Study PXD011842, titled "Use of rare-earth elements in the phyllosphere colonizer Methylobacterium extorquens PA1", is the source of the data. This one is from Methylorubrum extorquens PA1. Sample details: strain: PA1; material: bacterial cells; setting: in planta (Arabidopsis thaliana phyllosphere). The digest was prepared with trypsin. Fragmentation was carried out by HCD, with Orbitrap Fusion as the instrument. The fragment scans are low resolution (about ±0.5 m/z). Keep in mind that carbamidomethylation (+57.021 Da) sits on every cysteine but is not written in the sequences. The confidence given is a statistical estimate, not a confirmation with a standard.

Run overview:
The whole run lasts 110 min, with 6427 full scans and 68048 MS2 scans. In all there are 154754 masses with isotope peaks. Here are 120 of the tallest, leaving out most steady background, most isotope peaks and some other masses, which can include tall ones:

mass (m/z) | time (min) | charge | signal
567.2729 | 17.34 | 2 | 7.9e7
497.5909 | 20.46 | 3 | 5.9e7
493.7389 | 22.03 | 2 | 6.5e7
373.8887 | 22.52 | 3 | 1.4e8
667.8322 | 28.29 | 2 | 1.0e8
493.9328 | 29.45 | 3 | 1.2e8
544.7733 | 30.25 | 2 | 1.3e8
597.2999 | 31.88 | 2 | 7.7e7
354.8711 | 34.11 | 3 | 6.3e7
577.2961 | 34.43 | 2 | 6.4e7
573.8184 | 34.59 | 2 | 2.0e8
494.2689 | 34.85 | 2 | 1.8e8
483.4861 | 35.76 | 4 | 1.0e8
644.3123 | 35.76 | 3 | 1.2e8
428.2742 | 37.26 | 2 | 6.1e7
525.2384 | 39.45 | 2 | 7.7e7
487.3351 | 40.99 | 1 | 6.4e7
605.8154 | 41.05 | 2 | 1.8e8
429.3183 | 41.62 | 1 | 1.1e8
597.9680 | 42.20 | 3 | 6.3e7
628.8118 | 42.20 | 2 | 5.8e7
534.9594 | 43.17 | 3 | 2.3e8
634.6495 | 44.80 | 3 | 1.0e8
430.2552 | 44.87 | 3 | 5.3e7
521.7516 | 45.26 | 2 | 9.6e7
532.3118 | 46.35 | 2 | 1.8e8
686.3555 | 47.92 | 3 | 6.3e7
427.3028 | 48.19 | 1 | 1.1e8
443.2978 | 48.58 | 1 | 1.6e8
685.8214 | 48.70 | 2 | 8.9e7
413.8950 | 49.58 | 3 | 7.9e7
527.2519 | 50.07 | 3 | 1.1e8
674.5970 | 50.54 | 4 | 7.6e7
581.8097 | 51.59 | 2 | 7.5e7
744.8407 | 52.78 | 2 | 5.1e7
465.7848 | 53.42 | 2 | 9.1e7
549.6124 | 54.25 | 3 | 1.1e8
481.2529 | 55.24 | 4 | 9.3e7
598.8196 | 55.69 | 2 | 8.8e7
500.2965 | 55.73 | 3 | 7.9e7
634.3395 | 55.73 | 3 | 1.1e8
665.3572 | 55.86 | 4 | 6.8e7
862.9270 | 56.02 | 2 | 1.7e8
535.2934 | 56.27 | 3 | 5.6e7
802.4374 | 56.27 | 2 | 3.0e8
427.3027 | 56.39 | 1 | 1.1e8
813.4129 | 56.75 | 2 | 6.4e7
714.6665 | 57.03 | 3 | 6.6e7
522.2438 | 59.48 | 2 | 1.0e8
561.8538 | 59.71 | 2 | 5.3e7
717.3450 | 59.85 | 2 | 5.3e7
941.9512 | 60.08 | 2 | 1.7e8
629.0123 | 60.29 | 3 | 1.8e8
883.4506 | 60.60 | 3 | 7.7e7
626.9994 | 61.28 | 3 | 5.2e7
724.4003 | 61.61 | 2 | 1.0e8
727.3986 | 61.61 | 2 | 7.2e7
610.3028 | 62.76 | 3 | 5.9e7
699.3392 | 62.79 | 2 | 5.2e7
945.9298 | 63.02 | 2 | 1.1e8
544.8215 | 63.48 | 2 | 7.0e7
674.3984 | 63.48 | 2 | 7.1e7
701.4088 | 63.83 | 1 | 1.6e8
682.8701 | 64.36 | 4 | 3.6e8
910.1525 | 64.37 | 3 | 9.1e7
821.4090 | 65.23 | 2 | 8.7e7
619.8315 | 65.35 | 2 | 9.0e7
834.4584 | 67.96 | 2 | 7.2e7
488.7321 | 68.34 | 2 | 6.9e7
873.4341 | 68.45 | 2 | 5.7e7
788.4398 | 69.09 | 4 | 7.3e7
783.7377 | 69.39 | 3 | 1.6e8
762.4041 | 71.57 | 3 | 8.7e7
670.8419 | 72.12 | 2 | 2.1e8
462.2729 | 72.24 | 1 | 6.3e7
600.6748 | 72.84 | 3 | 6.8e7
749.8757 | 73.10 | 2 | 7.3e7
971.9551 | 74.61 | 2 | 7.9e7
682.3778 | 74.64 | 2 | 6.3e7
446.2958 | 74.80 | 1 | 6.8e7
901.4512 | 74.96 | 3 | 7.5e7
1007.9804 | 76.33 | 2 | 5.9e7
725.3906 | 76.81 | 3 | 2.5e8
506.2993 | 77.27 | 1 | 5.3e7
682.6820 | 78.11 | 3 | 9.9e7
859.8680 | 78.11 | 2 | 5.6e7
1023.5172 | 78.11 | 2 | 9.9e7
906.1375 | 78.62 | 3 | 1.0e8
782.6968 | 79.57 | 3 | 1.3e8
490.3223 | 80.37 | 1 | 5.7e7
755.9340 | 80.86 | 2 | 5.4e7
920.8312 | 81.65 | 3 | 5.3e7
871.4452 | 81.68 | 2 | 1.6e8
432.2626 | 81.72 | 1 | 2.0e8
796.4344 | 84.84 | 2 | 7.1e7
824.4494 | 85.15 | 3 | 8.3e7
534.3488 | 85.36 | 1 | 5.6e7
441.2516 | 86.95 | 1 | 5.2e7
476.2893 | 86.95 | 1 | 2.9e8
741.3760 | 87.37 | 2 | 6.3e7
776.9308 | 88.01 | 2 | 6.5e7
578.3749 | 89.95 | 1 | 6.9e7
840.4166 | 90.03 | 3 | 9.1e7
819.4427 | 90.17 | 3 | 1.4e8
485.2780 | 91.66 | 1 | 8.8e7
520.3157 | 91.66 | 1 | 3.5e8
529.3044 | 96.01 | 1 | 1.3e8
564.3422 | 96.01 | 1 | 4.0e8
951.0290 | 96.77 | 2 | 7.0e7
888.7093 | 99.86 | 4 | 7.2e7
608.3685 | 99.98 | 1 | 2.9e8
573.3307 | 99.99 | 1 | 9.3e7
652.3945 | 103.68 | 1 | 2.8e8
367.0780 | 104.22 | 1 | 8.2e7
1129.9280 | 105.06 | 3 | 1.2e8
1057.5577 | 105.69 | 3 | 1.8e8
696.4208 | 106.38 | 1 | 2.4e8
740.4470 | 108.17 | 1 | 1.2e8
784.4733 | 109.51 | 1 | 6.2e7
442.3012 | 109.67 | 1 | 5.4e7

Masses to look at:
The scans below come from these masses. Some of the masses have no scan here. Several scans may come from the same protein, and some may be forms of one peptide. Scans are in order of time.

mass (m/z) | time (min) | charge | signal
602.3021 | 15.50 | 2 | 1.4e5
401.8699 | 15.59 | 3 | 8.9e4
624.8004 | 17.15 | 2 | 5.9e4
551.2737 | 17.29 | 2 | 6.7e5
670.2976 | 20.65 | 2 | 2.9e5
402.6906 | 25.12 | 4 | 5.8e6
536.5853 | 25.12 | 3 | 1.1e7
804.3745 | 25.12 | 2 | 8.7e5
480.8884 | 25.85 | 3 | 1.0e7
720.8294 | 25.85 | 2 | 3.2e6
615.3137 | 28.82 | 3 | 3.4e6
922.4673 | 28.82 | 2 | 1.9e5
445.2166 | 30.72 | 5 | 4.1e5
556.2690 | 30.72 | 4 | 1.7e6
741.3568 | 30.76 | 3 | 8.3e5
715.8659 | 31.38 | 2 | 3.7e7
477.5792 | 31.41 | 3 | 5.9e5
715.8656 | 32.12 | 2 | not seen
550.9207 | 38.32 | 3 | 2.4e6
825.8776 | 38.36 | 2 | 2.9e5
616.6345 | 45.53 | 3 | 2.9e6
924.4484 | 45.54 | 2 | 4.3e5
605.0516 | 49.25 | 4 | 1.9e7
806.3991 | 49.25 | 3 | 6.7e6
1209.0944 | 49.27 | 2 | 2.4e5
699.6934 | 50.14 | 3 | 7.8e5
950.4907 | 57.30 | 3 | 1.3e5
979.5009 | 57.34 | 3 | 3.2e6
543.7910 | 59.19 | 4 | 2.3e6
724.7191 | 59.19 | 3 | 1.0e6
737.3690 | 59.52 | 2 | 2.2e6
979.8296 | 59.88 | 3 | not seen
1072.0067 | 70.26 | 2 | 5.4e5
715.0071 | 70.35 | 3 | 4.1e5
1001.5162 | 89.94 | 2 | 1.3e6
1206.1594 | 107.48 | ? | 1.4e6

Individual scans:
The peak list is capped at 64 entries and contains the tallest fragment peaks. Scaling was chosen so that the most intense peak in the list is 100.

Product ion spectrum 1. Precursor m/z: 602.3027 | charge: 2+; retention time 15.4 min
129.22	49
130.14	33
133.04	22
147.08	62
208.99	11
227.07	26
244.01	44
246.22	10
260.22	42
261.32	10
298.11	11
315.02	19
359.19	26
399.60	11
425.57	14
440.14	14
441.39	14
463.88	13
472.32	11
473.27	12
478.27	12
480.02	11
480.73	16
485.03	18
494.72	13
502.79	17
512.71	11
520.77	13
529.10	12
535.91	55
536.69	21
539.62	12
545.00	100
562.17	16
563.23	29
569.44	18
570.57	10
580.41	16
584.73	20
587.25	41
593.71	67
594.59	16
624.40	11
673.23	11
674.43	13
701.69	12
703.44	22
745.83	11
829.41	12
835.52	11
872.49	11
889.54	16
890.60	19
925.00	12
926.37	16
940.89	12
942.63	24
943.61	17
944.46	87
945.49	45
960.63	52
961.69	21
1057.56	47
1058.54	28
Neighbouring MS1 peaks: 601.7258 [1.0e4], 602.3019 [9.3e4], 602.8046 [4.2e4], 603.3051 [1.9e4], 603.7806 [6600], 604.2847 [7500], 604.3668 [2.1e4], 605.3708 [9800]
Peak assignments:
* 545.00 = y10(2+)
* 944.46 = b9
* 593.71 = p-H2O(2+)
* 147.08 = y1
* 960.63 = y9
* 129.22 = y1-H2O
* 1057.56 = b10
* 945.49 = b9 13C
* 244.01 = b2
* 260.22 = y2
* 1058.54 = b10 13C
* 227.07 = b2-NH3
* 703.44 = y6
* 961.69 = y9 13C
* 315.02 = b3
* 889.54 = y8
* 926.37 = b9-H2O
* 872.49 = y8-NH3
* 298.11 = b3-NH3
Possible peptides:
#1 DQAADRASELK | very high, 99%
From: DUF883 family protein (KEC54_08950, A0AAX3WJ93, Methylorubrum extorquens)

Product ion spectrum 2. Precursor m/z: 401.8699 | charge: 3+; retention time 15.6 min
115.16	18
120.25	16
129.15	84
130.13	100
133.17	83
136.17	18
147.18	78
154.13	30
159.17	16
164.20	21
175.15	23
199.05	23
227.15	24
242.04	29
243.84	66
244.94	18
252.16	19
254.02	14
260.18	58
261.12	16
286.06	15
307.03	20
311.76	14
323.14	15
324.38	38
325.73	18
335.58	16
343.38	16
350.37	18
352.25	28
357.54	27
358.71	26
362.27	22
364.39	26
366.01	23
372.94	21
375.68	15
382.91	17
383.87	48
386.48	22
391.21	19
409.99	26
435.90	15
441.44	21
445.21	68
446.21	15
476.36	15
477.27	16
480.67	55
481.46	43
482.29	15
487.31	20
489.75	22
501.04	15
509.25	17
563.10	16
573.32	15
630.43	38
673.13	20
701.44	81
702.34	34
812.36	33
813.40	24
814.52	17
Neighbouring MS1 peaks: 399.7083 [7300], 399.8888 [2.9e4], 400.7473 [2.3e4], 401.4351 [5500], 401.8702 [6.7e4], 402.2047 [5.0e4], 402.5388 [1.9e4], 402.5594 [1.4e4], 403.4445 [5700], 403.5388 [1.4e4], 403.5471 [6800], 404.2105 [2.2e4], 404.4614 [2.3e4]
Peak assignments:
* 129.15 = y1-H2O
* 147.18 = y1
* 445.21 = y8(2+)
* 260.18 = y2
* 480.67 = y9(2+)
* 352.25 = y6(2+)
* 409.99 = y7(2+)
* 476.36 = y4
* 501.04 = b5
Possible peptides:
#1 DQAADRASELK | very high, 99%
From: DUF883 family protein (KEC54_08950, A0AAX3WJ93, Methylorubrum extorquens)

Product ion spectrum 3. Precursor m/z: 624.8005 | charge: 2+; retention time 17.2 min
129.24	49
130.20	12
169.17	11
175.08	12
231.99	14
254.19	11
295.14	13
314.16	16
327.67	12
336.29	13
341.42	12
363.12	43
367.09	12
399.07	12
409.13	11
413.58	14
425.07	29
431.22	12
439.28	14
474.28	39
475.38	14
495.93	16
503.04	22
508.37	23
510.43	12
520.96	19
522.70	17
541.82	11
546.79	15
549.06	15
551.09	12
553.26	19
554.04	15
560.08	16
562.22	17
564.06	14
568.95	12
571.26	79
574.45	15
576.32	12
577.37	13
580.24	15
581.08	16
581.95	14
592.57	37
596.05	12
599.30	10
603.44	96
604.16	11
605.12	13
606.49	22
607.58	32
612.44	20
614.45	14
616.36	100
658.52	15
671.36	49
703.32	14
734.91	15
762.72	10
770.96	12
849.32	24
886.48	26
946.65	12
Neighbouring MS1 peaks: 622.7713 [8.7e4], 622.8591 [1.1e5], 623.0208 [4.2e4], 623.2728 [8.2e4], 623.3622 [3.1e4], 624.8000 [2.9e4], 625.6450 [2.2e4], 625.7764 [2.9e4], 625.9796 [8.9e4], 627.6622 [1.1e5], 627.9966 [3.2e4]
Peak assignments: -
Possible peptides: unidentified

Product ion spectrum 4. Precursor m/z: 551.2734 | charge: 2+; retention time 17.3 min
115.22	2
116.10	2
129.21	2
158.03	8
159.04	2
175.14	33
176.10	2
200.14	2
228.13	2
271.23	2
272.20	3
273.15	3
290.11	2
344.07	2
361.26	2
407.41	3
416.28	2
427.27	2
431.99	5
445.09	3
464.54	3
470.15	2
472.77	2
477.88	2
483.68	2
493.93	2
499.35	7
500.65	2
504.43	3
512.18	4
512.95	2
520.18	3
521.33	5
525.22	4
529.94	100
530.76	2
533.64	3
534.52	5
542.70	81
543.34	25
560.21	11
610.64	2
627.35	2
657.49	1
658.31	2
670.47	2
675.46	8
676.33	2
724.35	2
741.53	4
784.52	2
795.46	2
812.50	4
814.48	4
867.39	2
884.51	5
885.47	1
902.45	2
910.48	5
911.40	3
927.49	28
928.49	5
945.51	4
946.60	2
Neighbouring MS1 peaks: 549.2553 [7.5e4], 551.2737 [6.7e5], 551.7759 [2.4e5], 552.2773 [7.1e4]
Peak assignments:
* 542.70 = p-H2O(2+)
* 175.14 = y1
* 927.49 = b8
* 560.21 = y5
* 675.46 = y6
* 928.49 = b8 13C
* 910.48 = b8-NH3
* 525.22 = b4-NH3
* 812.50 = b7
* 814.48 = y7-NH3
* 741.53 = b6
* 273.15 = y2-NH3
* 911.40 = b8-NH3 13C
* 724.35 = b6-NH3
* 416.28 = y7(2+)
* 361.26 = y3
* 676.33 = y6 13C
Possible peptides:
#1 [+43.0058]-NLRDQAADR | high, 85%
From: DUF883 family protein (KEC54_08950, A0AAX3WJ93, Methylorubrum extorquens)

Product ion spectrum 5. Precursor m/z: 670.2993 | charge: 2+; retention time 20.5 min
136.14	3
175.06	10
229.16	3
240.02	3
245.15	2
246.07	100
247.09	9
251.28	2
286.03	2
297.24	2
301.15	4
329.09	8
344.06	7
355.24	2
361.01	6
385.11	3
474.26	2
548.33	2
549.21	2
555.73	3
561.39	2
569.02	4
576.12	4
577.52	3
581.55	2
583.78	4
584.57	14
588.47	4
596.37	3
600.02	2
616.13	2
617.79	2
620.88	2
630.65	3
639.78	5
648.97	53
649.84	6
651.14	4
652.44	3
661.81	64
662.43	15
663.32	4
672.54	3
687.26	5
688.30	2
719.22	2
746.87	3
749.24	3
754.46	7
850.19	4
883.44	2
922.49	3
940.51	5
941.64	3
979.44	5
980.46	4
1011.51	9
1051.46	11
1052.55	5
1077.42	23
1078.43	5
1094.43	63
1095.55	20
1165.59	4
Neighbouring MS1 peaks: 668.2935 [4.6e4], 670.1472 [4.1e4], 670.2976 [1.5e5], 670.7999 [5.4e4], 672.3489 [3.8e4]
Peak assignments:
* 246.07 = y2
* 1094.43 = b9
* 1077.42 = b9-NH3
* 1095.55 = b9 13C
* 584.57 = y10(2+)
* 175.06 = y1
* 1011.51 = y9
* 329.09 = b2
* 754.46 = y6
* 361.01 = y3
* 1078.43 = b9-NH3 13C
* 979.44 = b8
* 940.51 = y8
* 687.26 = b6
* 1165.59 = b10
* 301.15 = a2
* 941.64 = y8 13C
* 922.49 = y8-H2O
* 229.16 = y2-NH3
* 136.14 = immonium Y
* 883.44 = y7
* 688.30 = b6 13C
Possible peptides:
#1 [+43.0058]-ERAGETYEDAR | low, 55%
From: DUF883 family protein (KEC54_08950, A0AAX3WJ93, Methylorubrum extorquens), if the peptide is right

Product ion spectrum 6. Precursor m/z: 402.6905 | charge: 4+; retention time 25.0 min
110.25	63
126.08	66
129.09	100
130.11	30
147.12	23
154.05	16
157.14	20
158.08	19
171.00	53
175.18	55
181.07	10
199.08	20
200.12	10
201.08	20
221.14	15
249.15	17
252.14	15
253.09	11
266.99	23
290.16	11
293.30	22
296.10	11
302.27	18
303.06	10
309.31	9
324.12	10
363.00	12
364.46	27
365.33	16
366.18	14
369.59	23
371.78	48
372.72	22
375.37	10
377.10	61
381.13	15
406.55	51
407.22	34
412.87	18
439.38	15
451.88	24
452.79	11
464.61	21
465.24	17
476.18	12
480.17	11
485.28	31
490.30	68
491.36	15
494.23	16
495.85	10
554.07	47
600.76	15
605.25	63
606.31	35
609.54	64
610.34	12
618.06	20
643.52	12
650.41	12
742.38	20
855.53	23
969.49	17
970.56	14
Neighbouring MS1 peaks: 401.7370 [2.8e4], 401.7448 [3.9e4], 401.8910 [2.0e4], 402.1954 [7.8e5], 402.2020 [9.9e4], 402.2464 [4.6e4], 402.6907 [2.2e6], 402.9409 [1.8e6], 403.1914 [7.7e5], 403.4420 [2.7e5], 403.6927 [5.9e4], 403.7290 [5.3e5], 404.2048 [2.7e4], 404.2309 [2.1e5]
Peak assignments:
* 490.30 = y4
* 110.25 = immonium H
* 605.25 = y5
* 377.10 = y3
* 175.18 = y1
* 371.78 = y6(2+)
* 554.07 = y9(2+)
* 485.28 = y8(2+)
* 855.53 = y7
* 199.08 = b2-H2O
* 157.14 = y1-H2O
* 742.38 = y6
* 412.87 = y10(3+)
* 969.49 = y8
* 491.36 = y4 13C
* 290.16 = y2
* 324.12 = y8(3+)
Possible peptides:
#1 ESGVEHNLHDISDR | very high, 99%
From: DUF883 family protein (KEC54_08950, A0AAX3WJ93, Methylorubrum extorquens)

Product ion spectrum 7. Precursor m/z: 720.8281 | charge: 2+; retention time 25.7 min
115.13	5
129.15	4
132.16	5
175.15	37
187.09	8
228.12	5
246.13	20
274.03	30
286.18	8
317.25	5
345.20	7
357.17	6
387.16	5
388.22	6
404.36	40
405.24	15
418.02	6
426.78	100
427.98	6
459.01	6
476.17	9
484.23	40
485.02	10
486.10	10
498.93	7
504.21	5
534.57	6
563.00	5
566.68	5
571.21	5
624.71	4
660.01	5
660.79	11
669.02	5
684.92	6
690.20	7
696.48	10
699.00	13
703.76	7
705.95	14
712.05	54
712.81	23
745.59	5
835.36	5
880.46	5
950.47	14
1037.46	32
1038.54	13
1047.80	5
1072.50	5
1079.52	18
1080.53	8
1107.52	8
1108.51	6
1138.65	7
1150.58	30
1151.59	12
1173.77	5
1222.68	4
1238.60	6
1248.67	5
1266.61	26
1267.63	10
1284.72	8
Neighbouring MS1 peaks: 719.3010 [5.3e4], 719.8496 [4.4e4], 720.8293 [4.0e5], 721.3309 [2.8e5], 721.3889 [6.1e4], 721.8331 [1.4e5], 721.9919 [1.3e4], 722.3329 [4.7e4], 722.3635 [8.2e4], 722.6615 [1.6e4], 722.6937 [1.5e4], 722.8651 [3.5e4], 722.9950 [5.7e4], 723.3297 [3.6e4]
Peak assignments:
* 426.78 = y6(2+)
* 712.05 = p-H2O(2+)
* 484.23 = y7(2+)
* 404.36 = y3
* 175.15 = y1
* 1037.46 = b8
* 1150.58 = y9-NH3
* 274.03 = b2
* 1266.61 = b10
* 246.13 = a2
* 1079.52 = y8-NH3
* 405.24 = y3 13C
* 950.47 = y7-NH3
* 1038.54 = b8 13C
* 1151.59 = y9-NH3 13C
* 696.48 = y5
* 1267.63 = b10 13C
* 286.18 = y2-NH3
* 1080.53 = y8-NH3 13C
* 345.20 = b3
* 1138.65 = b9
* 1238.60 = a10
* 571.21 = b5-H2O
* 387.16 = y3-NH3
* 835.36 = y6-NH3
* 1248.67 = b10-H2O
* 317.25 = a3
* 880.46 = a7
Possible peptides:
#1 SWAEDRYETQR | very high, 99%
From: DUF883 family protein (KEC54_08950, A0AAX3WJ93, Methylorubrum extorquens)

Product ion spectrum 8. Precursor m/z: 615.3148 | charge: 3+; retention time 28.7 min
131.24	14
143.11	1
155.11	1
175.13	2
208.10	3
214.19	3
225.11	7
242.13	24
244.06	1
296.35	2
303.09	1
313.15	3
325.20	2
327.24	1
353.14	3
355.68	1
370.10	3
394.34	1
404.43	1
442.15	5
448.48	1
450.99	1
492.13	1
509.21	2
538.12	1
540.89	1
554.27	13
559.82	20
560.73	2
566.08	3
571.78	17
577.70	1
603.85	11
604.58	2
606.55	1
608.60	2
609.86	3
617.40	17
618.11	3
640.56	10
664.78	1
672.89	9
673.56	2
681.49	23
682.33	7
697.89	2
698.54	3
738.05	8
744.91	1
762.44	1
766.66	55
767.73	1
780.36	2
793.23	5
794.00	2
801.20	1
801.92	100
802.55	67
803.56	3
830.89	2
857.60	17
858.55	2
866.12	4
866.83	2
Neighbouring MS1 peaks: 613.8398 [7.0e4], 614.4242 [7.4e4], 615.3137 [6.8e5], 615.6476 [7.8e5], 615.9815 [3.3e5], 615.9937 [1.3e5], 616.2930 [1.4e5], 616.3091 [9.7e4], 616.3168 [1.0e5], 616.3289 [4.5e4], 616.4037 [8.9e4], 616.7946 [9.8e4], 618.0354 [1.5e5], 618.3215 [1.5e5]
Peak assignments:
* 801.92 = y15(2+)
* 766.66 = y14(2+)
* 242.13 = b2
* 681.49 = y12(2+)
* 559.82 = y10(2+)
* 571.78 = y16-H2O(3+)
* 617.40 = y11(2+)
* 738.05 = y13(2+)
* 225.11 = b2-NH3
* 866.12 = y16(2+)
* 214.19 = a2
* 313.15 = b3
* 370.10 = b4
* 353.14 = b4-NH3
* 509.21 = y9(2+)
Possible peptides:
#1 LQAGLQDTTEQAREGAR | very high, 99%
From: DUF883 family protein (KEC54_08950, A0AAX3WJ93, Methylorubrum extorquens)

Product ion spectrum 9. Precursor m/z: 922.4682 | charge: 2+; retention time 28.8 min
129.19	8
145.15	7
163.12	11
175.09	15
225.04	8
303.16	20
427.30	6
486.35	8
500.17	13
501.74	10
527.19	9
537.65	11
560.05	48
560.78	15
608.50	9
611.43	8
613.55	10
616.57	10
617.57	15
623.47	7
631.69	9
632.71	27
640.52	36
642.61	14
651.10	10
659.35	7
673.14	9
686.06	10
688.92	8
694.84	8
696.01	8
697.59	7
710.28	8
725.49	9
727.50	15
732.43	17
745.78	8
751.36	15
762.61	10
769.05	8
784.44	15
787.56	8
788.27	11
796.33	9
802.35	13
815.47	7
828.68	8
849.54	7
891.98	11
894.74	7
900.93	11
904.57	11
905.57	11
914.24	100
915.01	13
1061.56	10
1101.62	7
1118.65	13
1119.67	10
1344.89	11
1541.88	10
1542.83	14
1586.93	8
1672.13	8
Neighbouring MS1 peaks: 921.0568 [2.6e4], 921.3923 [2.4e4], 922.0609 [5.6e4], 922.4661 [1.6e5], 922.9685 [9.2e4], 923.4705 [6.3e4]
The same neutral mass as scan 8, at another charge and at about the same time. Shared peaks include scan 8's y10(2+), y11(2+) and y15(2+).
Peak assignments:
* 560.05 = y10(2+)
* 303.16 = y3
* 617.57 = y11(2+)
* 175.09 = y1
* 1118.65 = y10
* 802.35 = y15(2+)
* 1541.88 = b14
* 1119.67 = y10 13C
* 608.50 = y11-H2O(2+)
* 225.04 = b2-NH3
* 787.56 = y7
* 611.43 = b6
* 659.35 = y6
* 1101.62 = y10-NH3
Possible peptides:
#1 LQAGLQDTTEQAREGAR | high, 90%
From: DUF883 family protein (KEC54_08950, A0AAX3WJ93, Methylorubrum extorquens)

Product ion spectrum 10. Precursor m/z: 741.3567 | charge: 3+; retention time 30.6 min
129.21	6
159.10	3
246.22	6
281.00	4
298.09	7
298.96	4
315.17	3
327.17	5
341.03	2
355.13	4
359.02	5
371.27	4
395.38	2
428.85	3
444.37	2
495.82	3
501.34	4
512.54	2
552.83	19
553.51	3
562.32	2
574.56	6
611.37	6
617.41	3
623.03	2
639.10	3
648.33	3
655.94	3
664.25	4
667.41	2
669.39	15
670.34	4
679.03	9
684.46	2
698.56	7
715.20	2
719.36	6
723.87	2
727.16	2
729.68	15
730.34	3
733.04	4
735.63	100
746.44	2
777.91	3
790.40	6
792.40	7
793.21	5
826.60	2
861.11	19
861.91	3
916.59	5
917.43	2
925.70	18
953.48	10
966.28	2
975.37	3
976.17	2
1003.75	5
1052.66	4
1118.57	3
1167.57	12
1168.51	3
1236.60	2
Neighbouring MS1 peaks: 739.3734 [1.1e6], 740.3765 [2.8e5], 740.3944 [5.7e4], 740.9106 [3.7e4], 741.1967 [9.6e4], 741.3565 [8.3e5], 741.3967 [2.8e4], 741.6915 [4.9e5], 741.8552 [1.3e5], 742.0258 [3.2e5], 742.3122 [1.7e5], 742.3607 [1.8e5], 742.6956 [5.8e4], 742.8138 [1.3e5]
Against scan 6, this peptide measures about 614.32 Da heavier. Moved by the same mass, divided by the ion's charge: that scan's y6(2+) to 679.03 (y12(2+) here), y8(2+) to 792.40 (y14(2+) here), y9(2+) to 861.11 (y15(2+) here).
Peak assignments:
* 861.11 = y15(2+)
* 552.83 = y10(2+)
* 925.70 = y16(2+)
* 669.39 = y18(3+)
* 679.03 = y12(2+)
* 792.40 = y14(2+)
* 246.22 = a3
* 355.13 = b4-H2O
* 1118.57 = b10
* 395.38 = y7(2+)
* 562.32 = y5
Possible peptides:
#1 ESGVEHNLHDISDRATTQGR | very high, 99%
From: DUF883 family protein (KEC54_08950, A0AAX3WJ93, Methylorubrum extorquens)

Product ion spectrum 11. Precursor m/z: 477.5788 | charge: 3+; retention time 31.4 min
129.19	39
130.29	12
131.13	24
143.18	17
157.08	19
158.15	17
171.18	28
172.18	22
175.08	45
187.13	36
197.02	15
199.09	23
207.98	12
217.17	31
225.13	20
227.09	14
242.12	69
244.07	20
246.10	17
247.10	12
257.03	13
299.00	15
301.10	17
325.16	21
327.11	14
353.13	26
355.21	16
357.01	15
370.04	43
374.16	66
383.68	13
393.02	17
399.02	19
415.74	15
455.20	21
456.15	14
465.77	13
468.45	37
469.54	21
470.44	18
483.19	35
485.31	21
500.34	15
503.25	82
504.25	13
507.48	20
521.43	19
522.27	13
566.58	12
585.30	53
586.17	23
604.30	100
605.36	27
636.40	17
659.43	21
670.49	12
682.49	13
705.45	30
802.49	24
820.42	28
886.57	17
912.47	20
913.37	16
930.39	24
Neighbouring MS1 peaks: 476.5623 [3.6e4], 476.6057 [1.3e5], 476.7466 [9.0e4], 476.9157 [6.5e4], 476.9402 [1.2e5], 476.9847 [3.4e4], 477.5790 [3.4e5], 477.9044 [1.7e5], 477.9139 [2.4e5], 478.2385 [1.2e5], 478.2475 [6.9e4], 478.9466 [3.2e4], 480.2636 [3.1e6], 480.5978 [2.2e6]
Against scan 9, the neutral mass is about 413.21 Da lighter. The peaks in common include scan 9's y1. Moved by the same mass: that scan's y6 to 246.10 (y2 here), y7 to 374.16 (y3 here), y10 to 705.45 (y6 here).
Peak assignments:
* 604.30 = y5
* 503.25 = y4
* 242.12 = b2
* 374.16 = y3
* 175.08 = y1
* 370.04 = b4
* 483.19 = b5
* 705.45 = y6
* 820.42 = y7
* 605.36 = y5 13C
* 353.13 = y6(2+) or b4-NH3
* 659.43 = y12(2+)
* 225.13 = b2-NH3
* 157.08 = y1-H2O or b3(2+)
* 246.10 = y2
* 504.25 = y4 13C
Possible peptides:
#1 LQAGLQDTTEQAR | very high, 99%
From: DUF883 family protein (KEC54_08950, A0AAX3WJ93, Methylorubrum extorquens)

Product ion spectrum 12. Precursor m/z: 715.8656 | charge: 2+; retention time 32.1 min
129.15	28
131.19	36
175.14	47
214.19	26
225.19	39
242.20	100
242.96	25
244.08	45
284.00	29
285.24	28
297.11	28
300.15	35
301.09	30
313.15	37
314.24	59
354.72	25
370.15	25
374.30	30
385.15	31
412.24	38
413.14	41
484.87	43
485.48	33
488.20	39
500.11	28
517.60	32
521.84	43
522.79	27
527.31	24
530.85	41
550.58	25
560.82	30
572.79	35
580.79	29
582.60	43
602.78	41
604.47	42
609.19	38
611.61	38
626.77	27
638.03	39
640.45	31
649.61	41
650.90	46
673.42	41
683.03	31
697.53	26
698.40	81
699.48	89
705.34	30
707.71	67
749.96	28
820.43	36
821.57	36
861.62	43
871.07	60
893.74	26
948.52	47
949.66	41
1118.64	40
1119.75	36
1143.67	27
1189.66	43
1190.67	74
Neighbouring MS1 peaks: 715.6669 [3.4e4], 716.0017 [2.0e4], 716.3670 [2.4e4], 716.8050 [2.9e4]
The same neutral mass as scan 11, at another charge. Shared peaks include scan 11's b2, b4, y1, y3, y5, y6 and y7.
Peak assignments:
* 242.20 = b2
* 175.14 = y1
* 948.52 = y8
* 1189.66 = y11
* 604.47 = y5
* 1118.64 = y10
* 225.19 = b2-NH3
* 313.15 = b3
* 820.43 = y7
* 374.30 = y3
* 705.34 = y6
* 214.19 = a2
* 370.15 = b4
Possible peptides:
#1 LQAGLQDTTEQAR | very high, 99%
From: DUF883 family protein (KEC54_08950, A0AAX3WJ93, Methylorubrum extorquens)

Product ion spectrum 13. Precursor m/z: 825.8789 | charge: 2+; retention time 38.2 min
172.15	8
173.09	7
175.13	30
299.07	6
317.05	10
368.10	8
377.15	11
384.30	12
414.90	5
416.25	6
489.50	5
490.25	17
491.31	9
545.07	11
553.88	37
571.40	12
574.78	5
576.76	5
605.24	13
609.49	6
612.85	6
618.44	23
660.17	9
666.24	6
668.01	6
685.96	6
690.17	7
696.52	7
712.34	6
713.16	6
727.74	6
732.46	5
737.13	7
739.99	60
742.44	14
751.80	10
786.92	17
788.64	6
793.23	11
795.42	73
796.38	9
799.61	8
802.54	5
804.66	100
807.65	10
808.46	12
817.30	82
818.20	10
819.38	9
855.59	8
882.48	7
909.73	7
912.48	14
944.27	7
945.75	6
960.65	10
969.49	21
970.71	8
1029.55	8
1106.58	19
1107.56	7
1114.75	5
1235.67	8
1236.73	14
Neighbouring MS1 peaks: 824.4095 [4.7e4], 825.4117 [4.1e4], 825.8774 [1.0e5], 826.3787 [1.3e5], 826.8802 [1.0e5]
Against scan 6, the neutral mass is about 43.01 Da heavier. Recurring here: that scan's y1, y3, y4, y5, y6, y7, y8 and y9(2+).
Peak assignments:
* 817.30 = p-H2O(2+)
* 739.99 = y13(2+)
* 553.88 = y9(2+)
* 175.13 = y1
* 618.44 = y10(2+)
* 969.49 = y8
* 1106.58 = y9
* 490.25 = y4
* 742.44 = y6
* 605.24 = y5
* 545.07 = b5
* 377.15 = y3
* 317.05 = b3
* 855.59 = y7
* 1235.67 = y10
* 1107.56 = y9 13C
* 173.09 = b1
* 696.52 = y12(2+)
* 668.01 = y11(2+)
* 299.07 = b3-H2O
* 416.25 = b4
Possible peptides:
#1 [+43.0058]-ESGVEHNLHDISDR | high, 85%
From: DUF883 family protein (KEC54_08950, A0AAX3WJ93, Methylorubrum extorquens)

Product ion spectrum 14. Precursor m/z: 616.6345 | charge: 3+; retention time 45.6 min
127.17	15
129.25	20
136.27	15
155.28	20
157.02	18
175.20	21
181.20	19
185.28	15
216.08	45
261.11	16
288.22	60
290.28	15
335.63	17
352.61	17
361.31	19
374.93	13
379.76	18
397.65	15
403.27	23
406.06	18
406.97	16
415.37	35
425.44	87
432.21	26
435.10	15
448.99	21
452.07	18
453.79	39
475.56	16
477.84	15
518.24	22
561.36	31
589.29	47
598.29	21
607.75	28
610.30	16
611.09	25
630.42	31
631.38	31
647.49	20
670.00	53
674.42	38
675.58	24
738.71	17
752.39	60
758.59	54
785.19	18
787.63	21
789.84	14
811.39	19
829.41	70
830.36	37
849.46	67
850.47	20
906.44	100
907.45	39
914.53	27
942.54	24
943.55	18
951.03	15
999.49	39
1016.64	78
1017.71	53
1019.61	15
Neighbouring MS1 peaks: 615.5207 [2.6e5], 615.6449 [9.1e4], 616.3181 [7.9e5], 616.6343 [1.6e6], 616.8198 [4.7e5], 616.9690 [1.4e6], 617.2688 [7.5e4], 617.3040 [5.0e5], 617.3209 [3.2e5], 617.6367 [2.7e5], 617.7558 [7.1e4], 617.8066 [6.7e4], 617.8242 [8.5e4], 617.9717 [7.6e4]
Peak assignments:
* 906.44 = y8
* 425.44 = y7(2+)
* 829.41 = b7
* 849.46 = y7
* 752.39 = y6
* 288.22 = y2
* 589.29 = y5
* 453.79 = y8(2+)
* 907.45 = y8 13C
* 999.49 = b9
* 830.36 = b7 13C
* 415.37 = b7(2+)
* 630.42 = b11(2+) or b5
* 942.54 = b8
* 403.27 = y3
* 518.24 = y4
* 175.20 = y1
* 850.47 = y7 13C
* 811.39 = b7-H2O
* 943.55 = b8 13C
* 379.76 = b6(2+)
* 610.30 = y11(2+)
* 1019.61 = y9
Possible peptides:
#1 TRQEDQALGPYADDLR | very high, 99%
From: DUF883 family protein (KEC54_08950, A0AAX3WJ93, Methylorubrum extorquens)

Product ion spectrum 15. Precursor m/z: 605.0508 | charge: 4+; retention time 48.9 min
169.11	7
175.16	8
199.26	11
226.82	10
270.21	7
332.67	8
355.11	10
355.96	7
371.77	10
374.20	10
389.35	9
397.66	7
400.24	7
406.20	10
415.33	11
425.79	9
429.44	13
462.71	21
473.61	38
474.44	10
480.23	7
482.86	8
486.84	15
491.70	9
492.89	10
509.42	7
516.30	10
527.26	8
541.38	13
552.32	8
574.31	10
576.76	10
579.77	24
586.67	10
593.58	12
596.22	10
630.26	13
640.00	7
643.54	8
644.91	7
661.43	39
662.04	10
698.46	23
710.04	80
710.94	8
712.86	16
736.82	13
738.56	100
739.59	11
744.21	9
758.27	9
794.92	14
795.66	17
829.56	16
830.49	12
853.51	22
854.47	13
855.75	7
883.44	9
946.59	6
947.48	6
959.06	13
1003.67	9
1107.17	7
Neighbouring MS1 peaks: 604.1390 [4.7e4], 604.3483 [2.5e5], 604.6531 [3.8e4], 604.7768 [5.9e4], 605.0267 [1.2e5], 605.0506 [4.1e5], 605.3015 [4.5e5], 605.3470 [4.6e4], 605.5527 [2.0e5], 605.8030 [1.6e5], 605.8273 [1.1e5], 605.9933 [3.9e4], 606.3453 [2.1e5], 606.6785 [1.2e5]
Relative to scan 14, the neutral mass is about 569.29 Da heavier. Shared peaks include that scan's b7, b7(2+) and y1. Shifted by that mass, divided by the ion's charge: scan 14's y7(2+) to 710.04 (y12(2+) here), y8(2+) to 738.56 (y13(2+) here).
Peak assignments:
* 738.56 = y13(2+)
* 710.04 = y12(2+)
* 661.43 = y11(2+)
* 473.61 = y4
* 829.56 = b7
* 794.92 = y14(2+)
* 429.44 = y7(2+)
* 630.26 = b5 or b11(2+)
* 415.33 = b7(2+)
* 474.44 = y4 13C
* 492.89 = y13(3+)
* 175.16 = y1
* 270.21 = y2-H2O
Possible peptides:
#1 TRQEDQALGPYADDLRDQGIR | very high, 99%
From: DUF883 family protein (KEC54_08950, A0AAX3WJ93, Methylorubrum extorquens)

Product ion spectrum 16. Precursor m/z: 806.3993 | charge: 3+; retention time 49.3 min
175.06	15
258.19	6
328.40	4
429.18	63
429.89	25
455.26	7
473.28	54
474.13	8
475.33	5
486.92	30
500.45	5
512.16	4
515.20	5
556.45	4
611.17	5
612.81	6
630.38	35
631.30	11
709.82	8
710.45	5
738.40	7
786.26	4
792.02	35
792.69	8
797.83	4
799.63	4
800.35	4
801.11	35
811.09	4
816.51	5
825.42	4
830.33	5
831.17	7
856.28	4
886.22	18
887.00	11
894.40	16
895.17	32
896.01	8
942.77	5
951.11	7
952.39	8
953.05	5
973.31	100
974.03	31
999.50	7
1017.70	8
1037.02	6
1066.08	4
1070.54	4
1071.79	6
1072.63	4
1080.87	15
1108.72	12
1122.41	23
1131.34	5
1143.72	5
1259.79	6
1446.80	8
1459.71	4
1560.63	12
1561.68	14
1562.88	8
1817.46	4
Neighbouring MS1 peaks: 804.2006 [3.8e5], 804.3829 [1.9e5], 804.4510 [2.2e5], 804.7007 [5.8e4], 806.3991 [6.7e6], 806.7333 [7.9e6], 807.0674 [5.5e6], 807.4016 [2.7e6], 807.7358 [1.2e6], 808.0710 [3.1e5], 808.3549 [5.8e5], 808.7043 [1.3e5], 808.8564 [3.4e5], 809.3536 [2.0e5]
Same neutral mass as scan 15, at another charge and at about the same time. Shared peaks include scan 15's y1, y4, y7(2+), y12(2+) and y13(2+).
Peak assignments:
* 973.31 = b17(2+)
* 429.18 = y7(2+)
* 473.28 = y4
* 630.38 = b11(2+) or b5
* 486.92 = y8(2+) or y13-H2O(3+)
* 1122.41 = b20(2+)
* 894.40 = y16(2+)
* 175.06 = y1
* 1080.87 = y19(2+)
* 1561.68 = b14 13C
* 1560.63 = b14
* 474.13 = y4 13C
* 709.82 = y12(2+)
* 738.40 = y13(2+)
* 999.50 = b9
* 455.26 = y4-H2O
* 1037.02 = b18(2+)
* 515.20 = b4
* 500.45 = b9(2+)
* 830.33 = y15(2+)
* 1070.54 = y9-NH3
Possible peptides:
#1 TRQEDQALGPYADDLRDQGIR | very high, 99%
From: DUF883 family protein (KEC54_08950, A0AAX3WJ93, Methylorubrum extorquens)

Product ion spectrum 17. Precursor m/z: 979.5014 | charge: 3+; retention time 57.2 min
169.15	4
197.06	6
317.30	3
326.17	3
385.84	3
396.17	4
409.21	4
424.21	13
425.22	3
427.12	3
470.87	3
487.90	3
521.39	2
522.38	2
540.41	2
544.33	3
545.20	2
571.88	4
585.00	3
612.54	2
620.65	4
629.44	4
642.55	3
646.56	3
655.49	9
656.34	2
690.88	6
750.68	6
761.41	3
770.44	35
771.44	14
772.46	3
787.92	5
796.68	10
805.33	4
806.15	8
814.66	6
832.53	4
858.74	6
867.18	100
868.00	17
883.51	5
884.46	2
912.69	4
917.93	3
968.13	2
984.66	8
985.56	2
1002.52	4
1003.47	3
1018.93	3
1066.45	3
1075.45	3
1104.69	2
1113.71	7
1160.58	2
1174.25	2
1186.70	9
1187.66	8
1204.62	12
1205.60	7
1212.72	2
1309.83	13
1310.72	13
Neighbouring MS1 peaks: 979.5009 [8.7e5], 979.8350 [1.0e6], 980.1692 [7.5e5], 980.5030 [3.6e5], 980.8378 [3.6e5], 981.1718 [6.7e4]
Peak assignments:
* 867.18 = y17(2+)
* 770.44 = y7
* 771.44 = y7 13C
* 1309.83 = y12
* 1204.62 = b12
* 655.49 = y12(2+) or y6-H2O
* 1186.70 = b12-H2O
* 806.15 = b17-NH3(2+) or b8
* 984.66 = y9
* 1205.60 = b12 13C
* 1113.71 = y10
* 814.66 = b17(2+)
* 883.51 = y8
* 912.69 = b19(2+)
* 1002.52 = b10
* 317.30 = y3
* 544.33 = y5
* 1003.47 = b10 13C
* 884.46 = y8 13C
* 1212.72 = y11
Possible peptides:
#1 SQGPNHQGPVTTPPTGAPVETLPENIAAR | very high, 99%
From: DUF883 family protein (KEC54_08950, A0AAX3WJ93, Methylorubrum extorquens)

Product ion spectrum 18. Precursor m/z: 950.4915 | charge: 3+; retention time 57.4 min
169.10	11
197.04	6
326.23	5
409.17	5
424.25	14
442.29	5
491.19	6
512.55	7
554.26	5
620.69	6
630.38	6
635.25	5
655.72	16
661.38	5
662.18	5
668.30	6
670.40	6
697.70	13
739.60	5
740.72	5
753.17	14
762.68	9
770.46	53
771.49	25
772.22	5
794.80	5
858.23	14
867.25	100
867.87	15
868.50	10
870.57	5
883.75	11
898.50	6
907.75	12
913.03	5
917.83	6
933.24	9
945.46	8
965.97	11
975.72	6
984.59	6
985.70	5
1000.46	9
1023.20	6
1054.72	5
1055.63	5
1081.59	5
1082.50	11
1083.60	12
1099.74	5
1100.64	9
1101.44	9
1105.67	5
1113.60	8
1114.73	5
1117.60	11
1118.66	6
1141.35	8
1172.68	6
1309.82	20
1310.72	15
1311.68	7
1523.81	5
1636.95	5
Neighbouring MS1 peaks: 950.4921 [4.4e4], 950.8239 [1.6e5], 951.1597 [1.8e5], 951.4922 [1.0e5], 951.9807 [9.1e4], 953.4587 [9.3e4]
Against scan 17, this peptide measures about 87.03 Da lighter. The peaks in common include that scan's y7, y8, y9, y10, y12 and y17(2+). Shifted by that mass: scan 17's b12 to 1117.60 (b11 here).
Peak assignments:
* 867.25 = y17(2+)
* 770.46 = y7
* 771.49 = y7 13C
* 1309.82 = y12
* 655.72 = y12(2+)
* 1310.72 = y12 13C
* 858.23 = y17-H2O(2+)
* 1117.60 = b11
* 883.75 = y8
* 169.10 = b2-NH3
* 1100.64 = b11-NH3
* 1113.60 = y10
* 984.59 = y9
* 1118.66 = b11 13C
* 898.50 = b9-NH3
* 917.83 = y18(2+)
* 1099.74 = b11-H2O
* 442.29 = y8(2+)
* 1114.73 = y10 13C
* 985.70 = y9 13C
* 1523.81 = b16-NH3
Possible peptides:
#1 QGPNHQGPVTTPPTGAPVETLPENIAAR | high, 90%
From: DUF883 family protein (KEC54_08950, A0AAX3WJ93, Methylorubrum extorquens)

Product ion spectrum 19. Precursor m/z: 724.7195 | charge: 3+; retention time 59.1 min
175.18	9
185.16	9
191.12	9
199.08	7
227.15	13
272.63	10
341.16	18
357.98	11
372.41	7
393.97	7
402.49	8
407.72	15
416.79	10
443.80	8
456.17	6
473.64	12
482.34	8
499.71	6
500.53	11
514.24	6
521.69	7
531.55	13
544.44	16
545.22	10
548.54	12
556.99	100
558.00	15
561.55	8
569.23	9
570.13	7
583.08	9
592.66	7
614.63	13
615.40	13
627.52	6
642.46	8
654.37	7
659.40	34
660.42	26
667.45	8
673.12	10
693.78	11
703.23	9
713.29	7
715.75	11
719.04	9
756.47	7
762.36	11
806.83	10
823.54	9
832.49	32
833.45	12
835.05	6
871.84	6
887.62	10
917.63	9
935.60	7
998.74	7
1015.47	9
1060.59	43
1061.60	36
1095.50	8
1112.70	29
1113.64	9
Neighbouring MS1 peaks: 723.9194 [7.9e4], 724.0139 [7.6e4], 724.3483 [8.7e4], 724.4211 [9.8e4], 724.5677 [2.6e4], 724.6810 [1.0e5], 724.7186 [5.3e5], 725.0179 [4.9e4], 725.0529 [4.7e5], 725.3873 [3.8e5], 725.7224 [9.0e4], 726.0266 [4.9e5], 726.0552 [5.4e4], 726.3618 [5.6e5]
Peak assignments:
* 556.99 = y10(2+)
* 1060.59 = b10
* 1061.60 = b10 13C
* 659.40 = y6
* 832.49 = b8
* 1112.70 = y10
* 544.44 = y5
* 614.63 = y11(2+)
* 833.45 = b8 13C
* 416.79 = b8(2+)
* 719.04 = p-H2O(3+)
* 1113.64 = y10 13C
* 917.63 = a9
* 175.18 = y1
* 443.80 = y8(2+)
* 642.46 = y6-NH3 or b6-H2O
* 402.49 = y3
Possible peptides:
#1 GRAFVETALDPENLDAAVKR | very high, 99%
From: DUF883 family protein (KEC54_08950, A0AAX3WJ93, Methylorubrum extorquens)

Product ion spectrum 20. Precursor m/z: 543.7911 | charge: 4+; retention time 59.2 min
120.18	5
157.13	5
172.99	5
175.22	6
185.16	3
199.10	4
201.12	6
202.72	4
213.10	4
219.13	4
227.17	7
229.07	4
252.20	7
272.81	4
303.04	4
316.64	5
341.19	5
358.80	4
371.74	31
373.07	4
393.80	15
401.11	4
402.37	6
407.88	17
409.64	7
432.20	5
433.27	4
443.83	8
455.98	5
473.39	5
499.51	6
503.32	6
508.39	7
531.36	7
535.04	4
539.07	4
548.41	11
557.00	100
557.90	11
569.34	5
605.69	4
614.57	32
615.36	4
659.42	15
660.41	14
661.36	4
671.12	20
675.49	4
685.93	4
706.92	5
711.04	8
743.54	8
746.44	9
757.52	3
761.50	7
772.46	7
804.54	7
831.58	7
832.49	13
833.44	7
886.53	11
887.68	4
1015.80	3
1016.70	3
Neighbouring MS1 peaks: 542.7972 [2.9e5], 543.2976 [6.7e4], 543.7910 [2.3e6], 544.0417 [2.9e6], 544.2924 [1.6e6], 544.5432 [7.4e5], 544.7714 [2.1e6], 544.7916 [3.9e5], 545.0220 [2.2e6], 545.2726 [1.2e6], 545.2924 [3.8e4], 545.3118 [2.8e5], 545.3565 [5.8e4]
The same neutral mass as scan 19, in a different charge state and at about the same time. The peaks in common include scan 19's b8, y1, y3, y6, y8(2+), y10(2+) and y11(2+).
Peak assignments:
* 557.00 = y10(2+)
* 614.57 = y11(2+)
* 371.74 = y10(3+)
* 671.12 = y12(2+)
* 407.88 = b8-H2O(2+)
* 659.42 = y6
* 832.49 = b8
* 886.53 = y8
* 443.83 = y8(2+)
* 833.44 = b8 13C
* 772.46 = y7
* 761.50 = b7
* 531.36 = b5
* 402.37 = y3
* 175.22 = y1
* 120.18 = immonium F
* 473.39 = y4
* 432.20 = b4
* 157.13 = y1-H2O
* 887.68 = y8 13C
Possible peptides:
#1 GRAFVETALDPENLDAAVKR | very high, 99%
From: DUF883 family protein (KEC54_08950, A0AAX3WJ93, Methylorubrum extorquens)

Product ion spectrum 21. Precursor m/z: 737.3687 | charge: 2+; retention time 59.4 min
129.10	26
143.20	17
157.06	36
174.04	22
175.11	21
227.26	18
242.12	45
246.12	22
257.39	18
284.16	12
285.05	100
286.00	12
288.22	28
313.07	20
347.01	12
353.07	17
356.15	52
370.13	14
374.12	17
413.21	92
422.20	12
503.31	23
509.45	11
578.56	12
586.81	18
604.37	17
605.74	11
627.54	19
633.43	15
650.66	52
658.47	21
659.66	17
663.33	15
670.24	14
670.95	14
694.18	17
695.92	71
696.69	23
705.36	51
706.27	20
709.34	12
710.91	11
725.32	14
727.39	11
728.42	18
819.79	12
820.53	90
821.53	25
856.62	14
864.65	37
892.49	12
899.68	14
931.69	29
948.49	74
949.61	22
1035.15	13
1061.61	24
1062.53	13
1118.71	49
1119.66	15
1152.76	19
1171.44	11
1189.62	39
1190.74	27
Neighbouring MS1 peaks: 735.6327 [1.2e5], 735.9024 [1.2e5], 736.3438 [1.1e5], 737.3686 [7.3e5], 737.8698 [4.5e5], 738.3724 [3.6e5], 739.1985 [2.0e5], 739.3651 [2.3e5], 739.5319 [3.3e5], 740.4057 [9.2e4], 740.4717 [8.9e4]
Relative to scan 12, the neutral mass is about 43.01 Da heavier. Recurring here: scan 12's y3, y5, y6, y7, y8, y10 and y11. Moved by the same mass: scan 12's b2 to 285.05, b3 to 356.15, b4 to 413.21.
Peak assignments:
* 285.05 = b2
* 413.21 = b4
* 820.53 = y7
* 948.49 = y8
* 356.15 = b3
* 705.36 = y6
* 1118.71 = y10
* 1189.62 = y11
* 157.06 = b1
* 1190.74 = y11 13C
* 129.10 = a1
* 821.53 = y7 13C
* 1061.61 = y9
* 503.31 = y4
* 949.61 = y8 13C
* 246.12 = y2
* 706.27 = y6 13C
* 728.42 = p-H2O(2+)
* 374.12 = y3
* 604.37 = y5
* 1119.66 = y10 13C
* 1062.53 = y9 13C
Possible peptides:
#1 [+43.0058]-LQAGLQDTTEQAR | high, 90%
From: DUF883 family protein (KEC54_08950, A0AAX3WJ93, Methylorubrum extorquens)

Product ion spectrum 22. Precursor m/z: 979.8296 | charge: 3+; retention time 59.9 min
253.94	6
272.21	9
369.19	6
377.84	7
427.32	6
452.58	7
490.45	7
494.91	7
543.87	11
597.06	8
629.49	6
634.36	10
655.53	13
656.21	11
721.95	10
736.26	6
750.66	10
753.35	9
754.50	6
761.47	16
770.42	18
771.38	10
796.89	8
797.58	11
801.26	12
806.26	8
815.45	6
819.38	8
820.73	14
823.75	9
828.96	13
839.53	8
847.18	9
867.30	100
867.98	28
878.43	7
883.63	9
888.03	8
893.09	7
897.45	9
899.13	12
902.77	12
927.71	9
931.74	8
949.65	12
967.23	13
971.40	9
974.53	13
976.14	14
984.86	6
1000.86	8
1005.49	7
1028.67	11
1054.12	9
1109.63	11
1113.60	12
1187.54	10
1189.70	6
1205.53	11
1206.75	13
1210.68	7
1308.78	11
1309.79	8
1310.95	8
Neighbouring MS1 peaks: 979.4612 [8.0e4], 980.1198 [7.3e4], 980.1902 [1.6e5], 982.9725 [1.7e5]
Peak assignments:
* 867.30 = y17(2+)
* 770.42 = y7
* 1113.60 = y10
* 1205.53 = b12
* 771.38 = y7 13C
* 1187.54 = b12-H2O
* 753.35 = y7-NH3
* 883.63 = y8
Possible peptides:
#1 SQGPN[+0.9840]HQGPVTTPPTGAPVETLPENIAAR | low, 45%
#2 SQ[+0.9840]GPNHQGPVTTPPTGAPVETLPENIAAR | very low, 25%
#3 SQGPNHQ[+0.9840]GPVTTPPTGAPVETLPENIAAR | very low, 15%
From: DUF883 family protein (KEC54_08950, A0AAX3WJ93, Methylorubrum extorquens)

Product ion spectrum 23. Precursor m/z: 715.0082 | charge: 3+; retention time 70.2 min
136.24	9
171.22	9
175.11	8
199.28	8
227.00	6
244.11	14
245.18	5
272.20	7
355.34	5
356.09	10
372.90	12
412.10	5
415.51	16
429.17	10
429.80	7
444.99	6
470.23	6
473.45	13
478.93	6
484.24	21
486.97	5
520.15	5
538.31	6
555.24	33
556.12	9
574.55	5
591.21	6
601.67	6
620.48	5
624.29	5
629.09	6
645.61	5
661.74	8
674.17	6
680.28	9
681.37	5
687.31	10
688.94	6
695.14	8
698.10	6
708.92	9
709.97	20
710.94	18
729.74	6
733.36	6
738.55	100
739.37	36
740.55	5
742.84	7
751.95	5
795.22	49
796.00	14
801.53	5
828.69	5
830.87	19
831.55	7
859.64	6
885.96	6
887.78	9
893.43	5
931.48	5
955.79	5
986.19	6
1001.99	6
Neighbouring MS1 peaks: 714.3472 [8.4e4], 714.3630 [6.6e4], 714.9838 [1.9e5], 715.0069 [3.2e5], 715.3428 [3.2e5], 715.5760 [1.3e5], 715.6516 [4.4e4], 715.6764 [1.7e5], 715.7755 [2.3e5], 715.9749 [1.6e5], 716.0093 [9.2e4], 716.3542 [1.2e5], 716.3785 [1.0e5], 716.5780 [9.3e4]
Against scan 15, the neutral mass is about 274.17 Da lighter. Shared peaks include that scan's y1, y4, y12(2+), y13(2+) and y14(2+). Shifted by that mass: that scan's b7 to 555.24 (b5 here).
Peak assignments:
* 738.55 = y13(2+)
* 795.22 = y14(2+)
* 555.24 = b5
* 484.24 = b4
* 709.97 = y12(2+)
* 830.87 = y15(2+)
* 473.45 = y4
* 372.90 = y6(2+)
* 356.09 = b3
* 556.12 = b5 13C
* 136.24 = immonium Y
* 175.11 = y1
Possible peptides:
#1 [-17.0265]-QEDQALGPYADDLRDQGIR | very high, 99%
From: DUF883 family protein (KEC54_08950, A0AAX3WJ93, Methylorubrum extorquens)

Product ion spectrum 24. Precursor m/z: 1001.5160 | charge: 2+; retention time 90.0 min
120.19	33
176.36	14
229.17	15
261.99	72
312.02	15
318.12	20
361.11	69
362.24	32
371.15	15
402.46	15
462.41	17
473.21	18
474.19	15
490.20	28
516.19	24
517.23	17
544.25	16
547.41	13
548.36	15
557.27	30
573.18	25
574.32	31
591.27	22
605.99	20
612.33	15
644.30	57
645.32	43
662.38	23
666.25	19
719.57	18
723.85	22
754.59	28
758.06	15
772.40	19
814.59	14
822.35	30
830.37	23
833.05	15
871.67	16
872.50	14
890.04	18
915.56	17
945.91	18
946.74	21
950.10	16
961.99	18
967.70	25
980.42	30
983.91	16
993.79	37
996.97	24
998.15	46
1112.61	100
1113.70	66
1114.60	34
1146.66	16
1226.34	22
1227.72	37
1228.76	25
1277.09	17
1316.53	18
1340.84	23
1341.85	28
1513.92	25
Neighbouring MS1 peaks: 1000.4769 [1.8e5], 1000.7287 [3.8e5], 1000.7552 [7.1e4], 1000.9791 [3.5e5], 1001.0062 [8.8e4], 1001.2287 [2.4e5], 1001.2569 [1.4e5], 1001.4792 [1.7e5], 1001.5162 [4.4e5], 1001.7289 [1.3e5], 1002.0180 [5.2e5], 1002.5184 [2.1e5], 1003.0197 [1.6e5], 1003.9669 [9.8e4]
Against scan 20, this peptide measures about 170.12 Da lighter. The peaks in common include scan 20's y3, y4 and y7. Shifted by that mass: that scan's b4 to 261.99 (b2 here), b5 to 361.11 (b3 here), b7 to 591.27 (b5 here), b8 to 662.38 (b6 here).
Peak assignments:
* 1112.61 = y10
* 261.99 = b2
* 361.11 = b3
* 1113.70 = y10 13C
* 644.30 = b6-H2O
* 1227.72 = y11
* 120.19 = immonium F
* 490.20 = b4
* 573.18 = b5-H2O
* 1228.76 = y11 13C
* 1340.84 = y12
* 662.38 = b6
* 591.27 = b5
* 772.40 = y7
* 473.21 = y4
* 544.25 = y5
* 402.46 = y3
Possible peptides:
#1 [+43.0058]-AFVETALDPENLDAAVKR | high, 85%
From: DUF883 family protein (KEC54_08950, A0AAX3WJ93, Methylorubrum extorquens)

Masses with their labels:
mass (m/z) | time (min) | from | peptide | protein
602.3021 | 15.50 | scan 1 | DQAADRASELK | DUF883 family protein (A0AAX3WJ93)
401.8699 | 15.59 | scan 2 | DQAADRASELK | DUF883 family protein (A0AAX3WJ93)
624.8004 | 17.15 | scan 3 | unlabelled | -
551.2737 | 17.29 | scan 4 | [+43.0058]-NLRDQAADR | DUF883 family protein (A0AAX3WJ93)
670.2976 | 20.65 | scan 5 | [+43.0058]-ERAGETYEDAR (uncertain) | DUF883 family protein (A0AAX3WJ93), if the peptide is right
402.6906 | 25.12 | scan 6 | ESGVEHNLHDISDR | DUF883 family protein (A0AAX3WJ93)
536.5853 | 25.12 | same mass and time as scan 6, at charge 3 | ESGVEHNLHDISDR | DUF883 family protein (A0AAX3WJ93)
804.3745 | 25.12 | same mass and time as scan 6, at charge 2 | ESGVEHNLHDISDR | DUF883 family protein (A0AAX3WJ93)
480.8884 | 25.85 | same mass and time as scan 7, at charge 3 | SWAEDRYETQR | DUF883 family protein (A0AAX3WJ93)
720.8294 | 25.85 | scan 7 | SWAEDRYETQR | DUF883 family protein (A0AAX3WJ93)
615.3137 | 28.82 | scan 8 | LQAGLQDTTEQAREGAR | DUF883 family protein (A0AAX3WJ93)
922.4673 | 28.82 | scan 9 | LQAGLQDTTEQAREGAR | DUF883 family protein (A0AAX3WJ93)
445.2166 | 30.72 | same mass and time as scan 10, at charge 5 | ESGVEHNLHDISDRATTQGR | DUF883 family protein (A0AAX3WJ93)
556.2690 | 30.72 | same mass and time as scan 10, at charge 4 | ESGVEHNLHDISDRATTQGR | DUF883 family protein (A0AAX3WJ93)
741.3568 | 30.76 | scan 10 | ESGVEHNLHDISDRATTQGR | DUF883 family protein (A0AAX3WJ93)
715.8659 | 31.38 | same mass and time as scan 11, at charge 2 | LQAGLQDTTEQAR | DUF883 family protein (A0AAX3WJ93)
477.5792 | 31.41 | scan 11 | LQAGLQDTTEQAR | DUF883 family protein (A0AAX3WJ93)
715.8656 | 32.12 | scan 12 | LQAGLQDTTEQAR | DUF883 family protein (A0AAX3WJ93)
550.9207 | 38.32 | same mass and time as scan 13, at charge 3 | [+43.0058]-ESGVEHNLHDISDR | DUF883 family protein (A0AAX3WJ93)
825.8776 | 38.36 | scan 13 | [+43.0058]-ESGVEHNLHDISDR | DUF883 family protein (A0AAX3WJ93)
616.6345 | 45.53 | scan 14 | TRQEDQALGPYADDLR | DUF883 family protein (A0AAX3WJ93)
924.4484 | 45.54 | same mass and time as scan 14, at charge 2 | TRQEDQALGPYADDLR | DUF883 family protein (A0AAX3WJ93)
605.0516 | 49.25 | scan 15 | TRQEDQALGPYADDLRDQGIR | DUF883 family protein (A0AAX3WJ93)
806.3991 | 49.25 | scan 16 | TRQEDQALGPYADDLRDQGIR | DUF883 family protein (A0AAX3WJ93)
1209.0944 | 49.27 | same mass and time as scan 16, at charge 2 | TRQEDQALGPYADDLRDQGIR | DUF883 family protein (A0AAX3WJ93)
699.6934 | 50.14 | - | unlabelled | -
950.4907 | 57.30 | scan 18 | QGPNHQGPVTTPPTGAPVETLPENIAAR | DUF883 family protein (A0AAX3WJ93)
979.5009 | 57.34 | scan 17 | SQGPNHQGPVTTPPTGAPVETLPENIAAR | DUF883 family protein (A0AAX3WJ93)
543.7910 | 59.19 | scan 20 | GRAFVETALDPENLDAAVKR | DUF883 family protein (A0AAX3WJ93)
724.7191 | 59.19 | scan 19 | GRAFVETALDPENLDAAVKR | DUF883 family protein (A0AAX3WJ93)
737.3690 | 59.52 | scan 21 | [+43.0058]-LQAGLQDTTEQAR | DUF883 family protein (A0AAX3WJ93)
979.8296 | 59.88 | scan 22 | SQGPN[+0.9840]HQGPVTTPPTGAPVETLPENIAAR (site uncertain) | DUF883 family protein (A0AAX3WJ93)
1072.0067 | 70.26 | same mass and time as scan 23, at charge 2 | [-17.0265]-QEDQALGPYADDLRDQGIR | DUF883 family protein (A0AAX3WJ93)
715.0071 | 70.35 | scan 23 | [-17.0265]-QEDQALGPYADDLRDQGIR | DUF883 family protein (A0AAX3WJ93)
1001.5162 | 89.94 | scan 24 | [+43.0058]-AFVETALDPENLDAAVKR | DUF883 family protein (A0AAX3WJ93)
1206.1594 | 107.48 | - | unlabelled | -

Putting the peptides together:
- Scans 1, 2, 4, 6, 7, 8, 9, 10, 11, 12, 13, 14, 15, 16, 17, 18, 19, 20, 21, 22, 23 and 24: 14 peptides of DUF883 family protein (KEC54_08950, A0AAX3WJ93, Methylorubrum extorquens). These scans cover residues 2-30, 36-55, 61-91, 125-135, 185-205 and 214-233 of its 282 residues. Scan 5 may belong here too.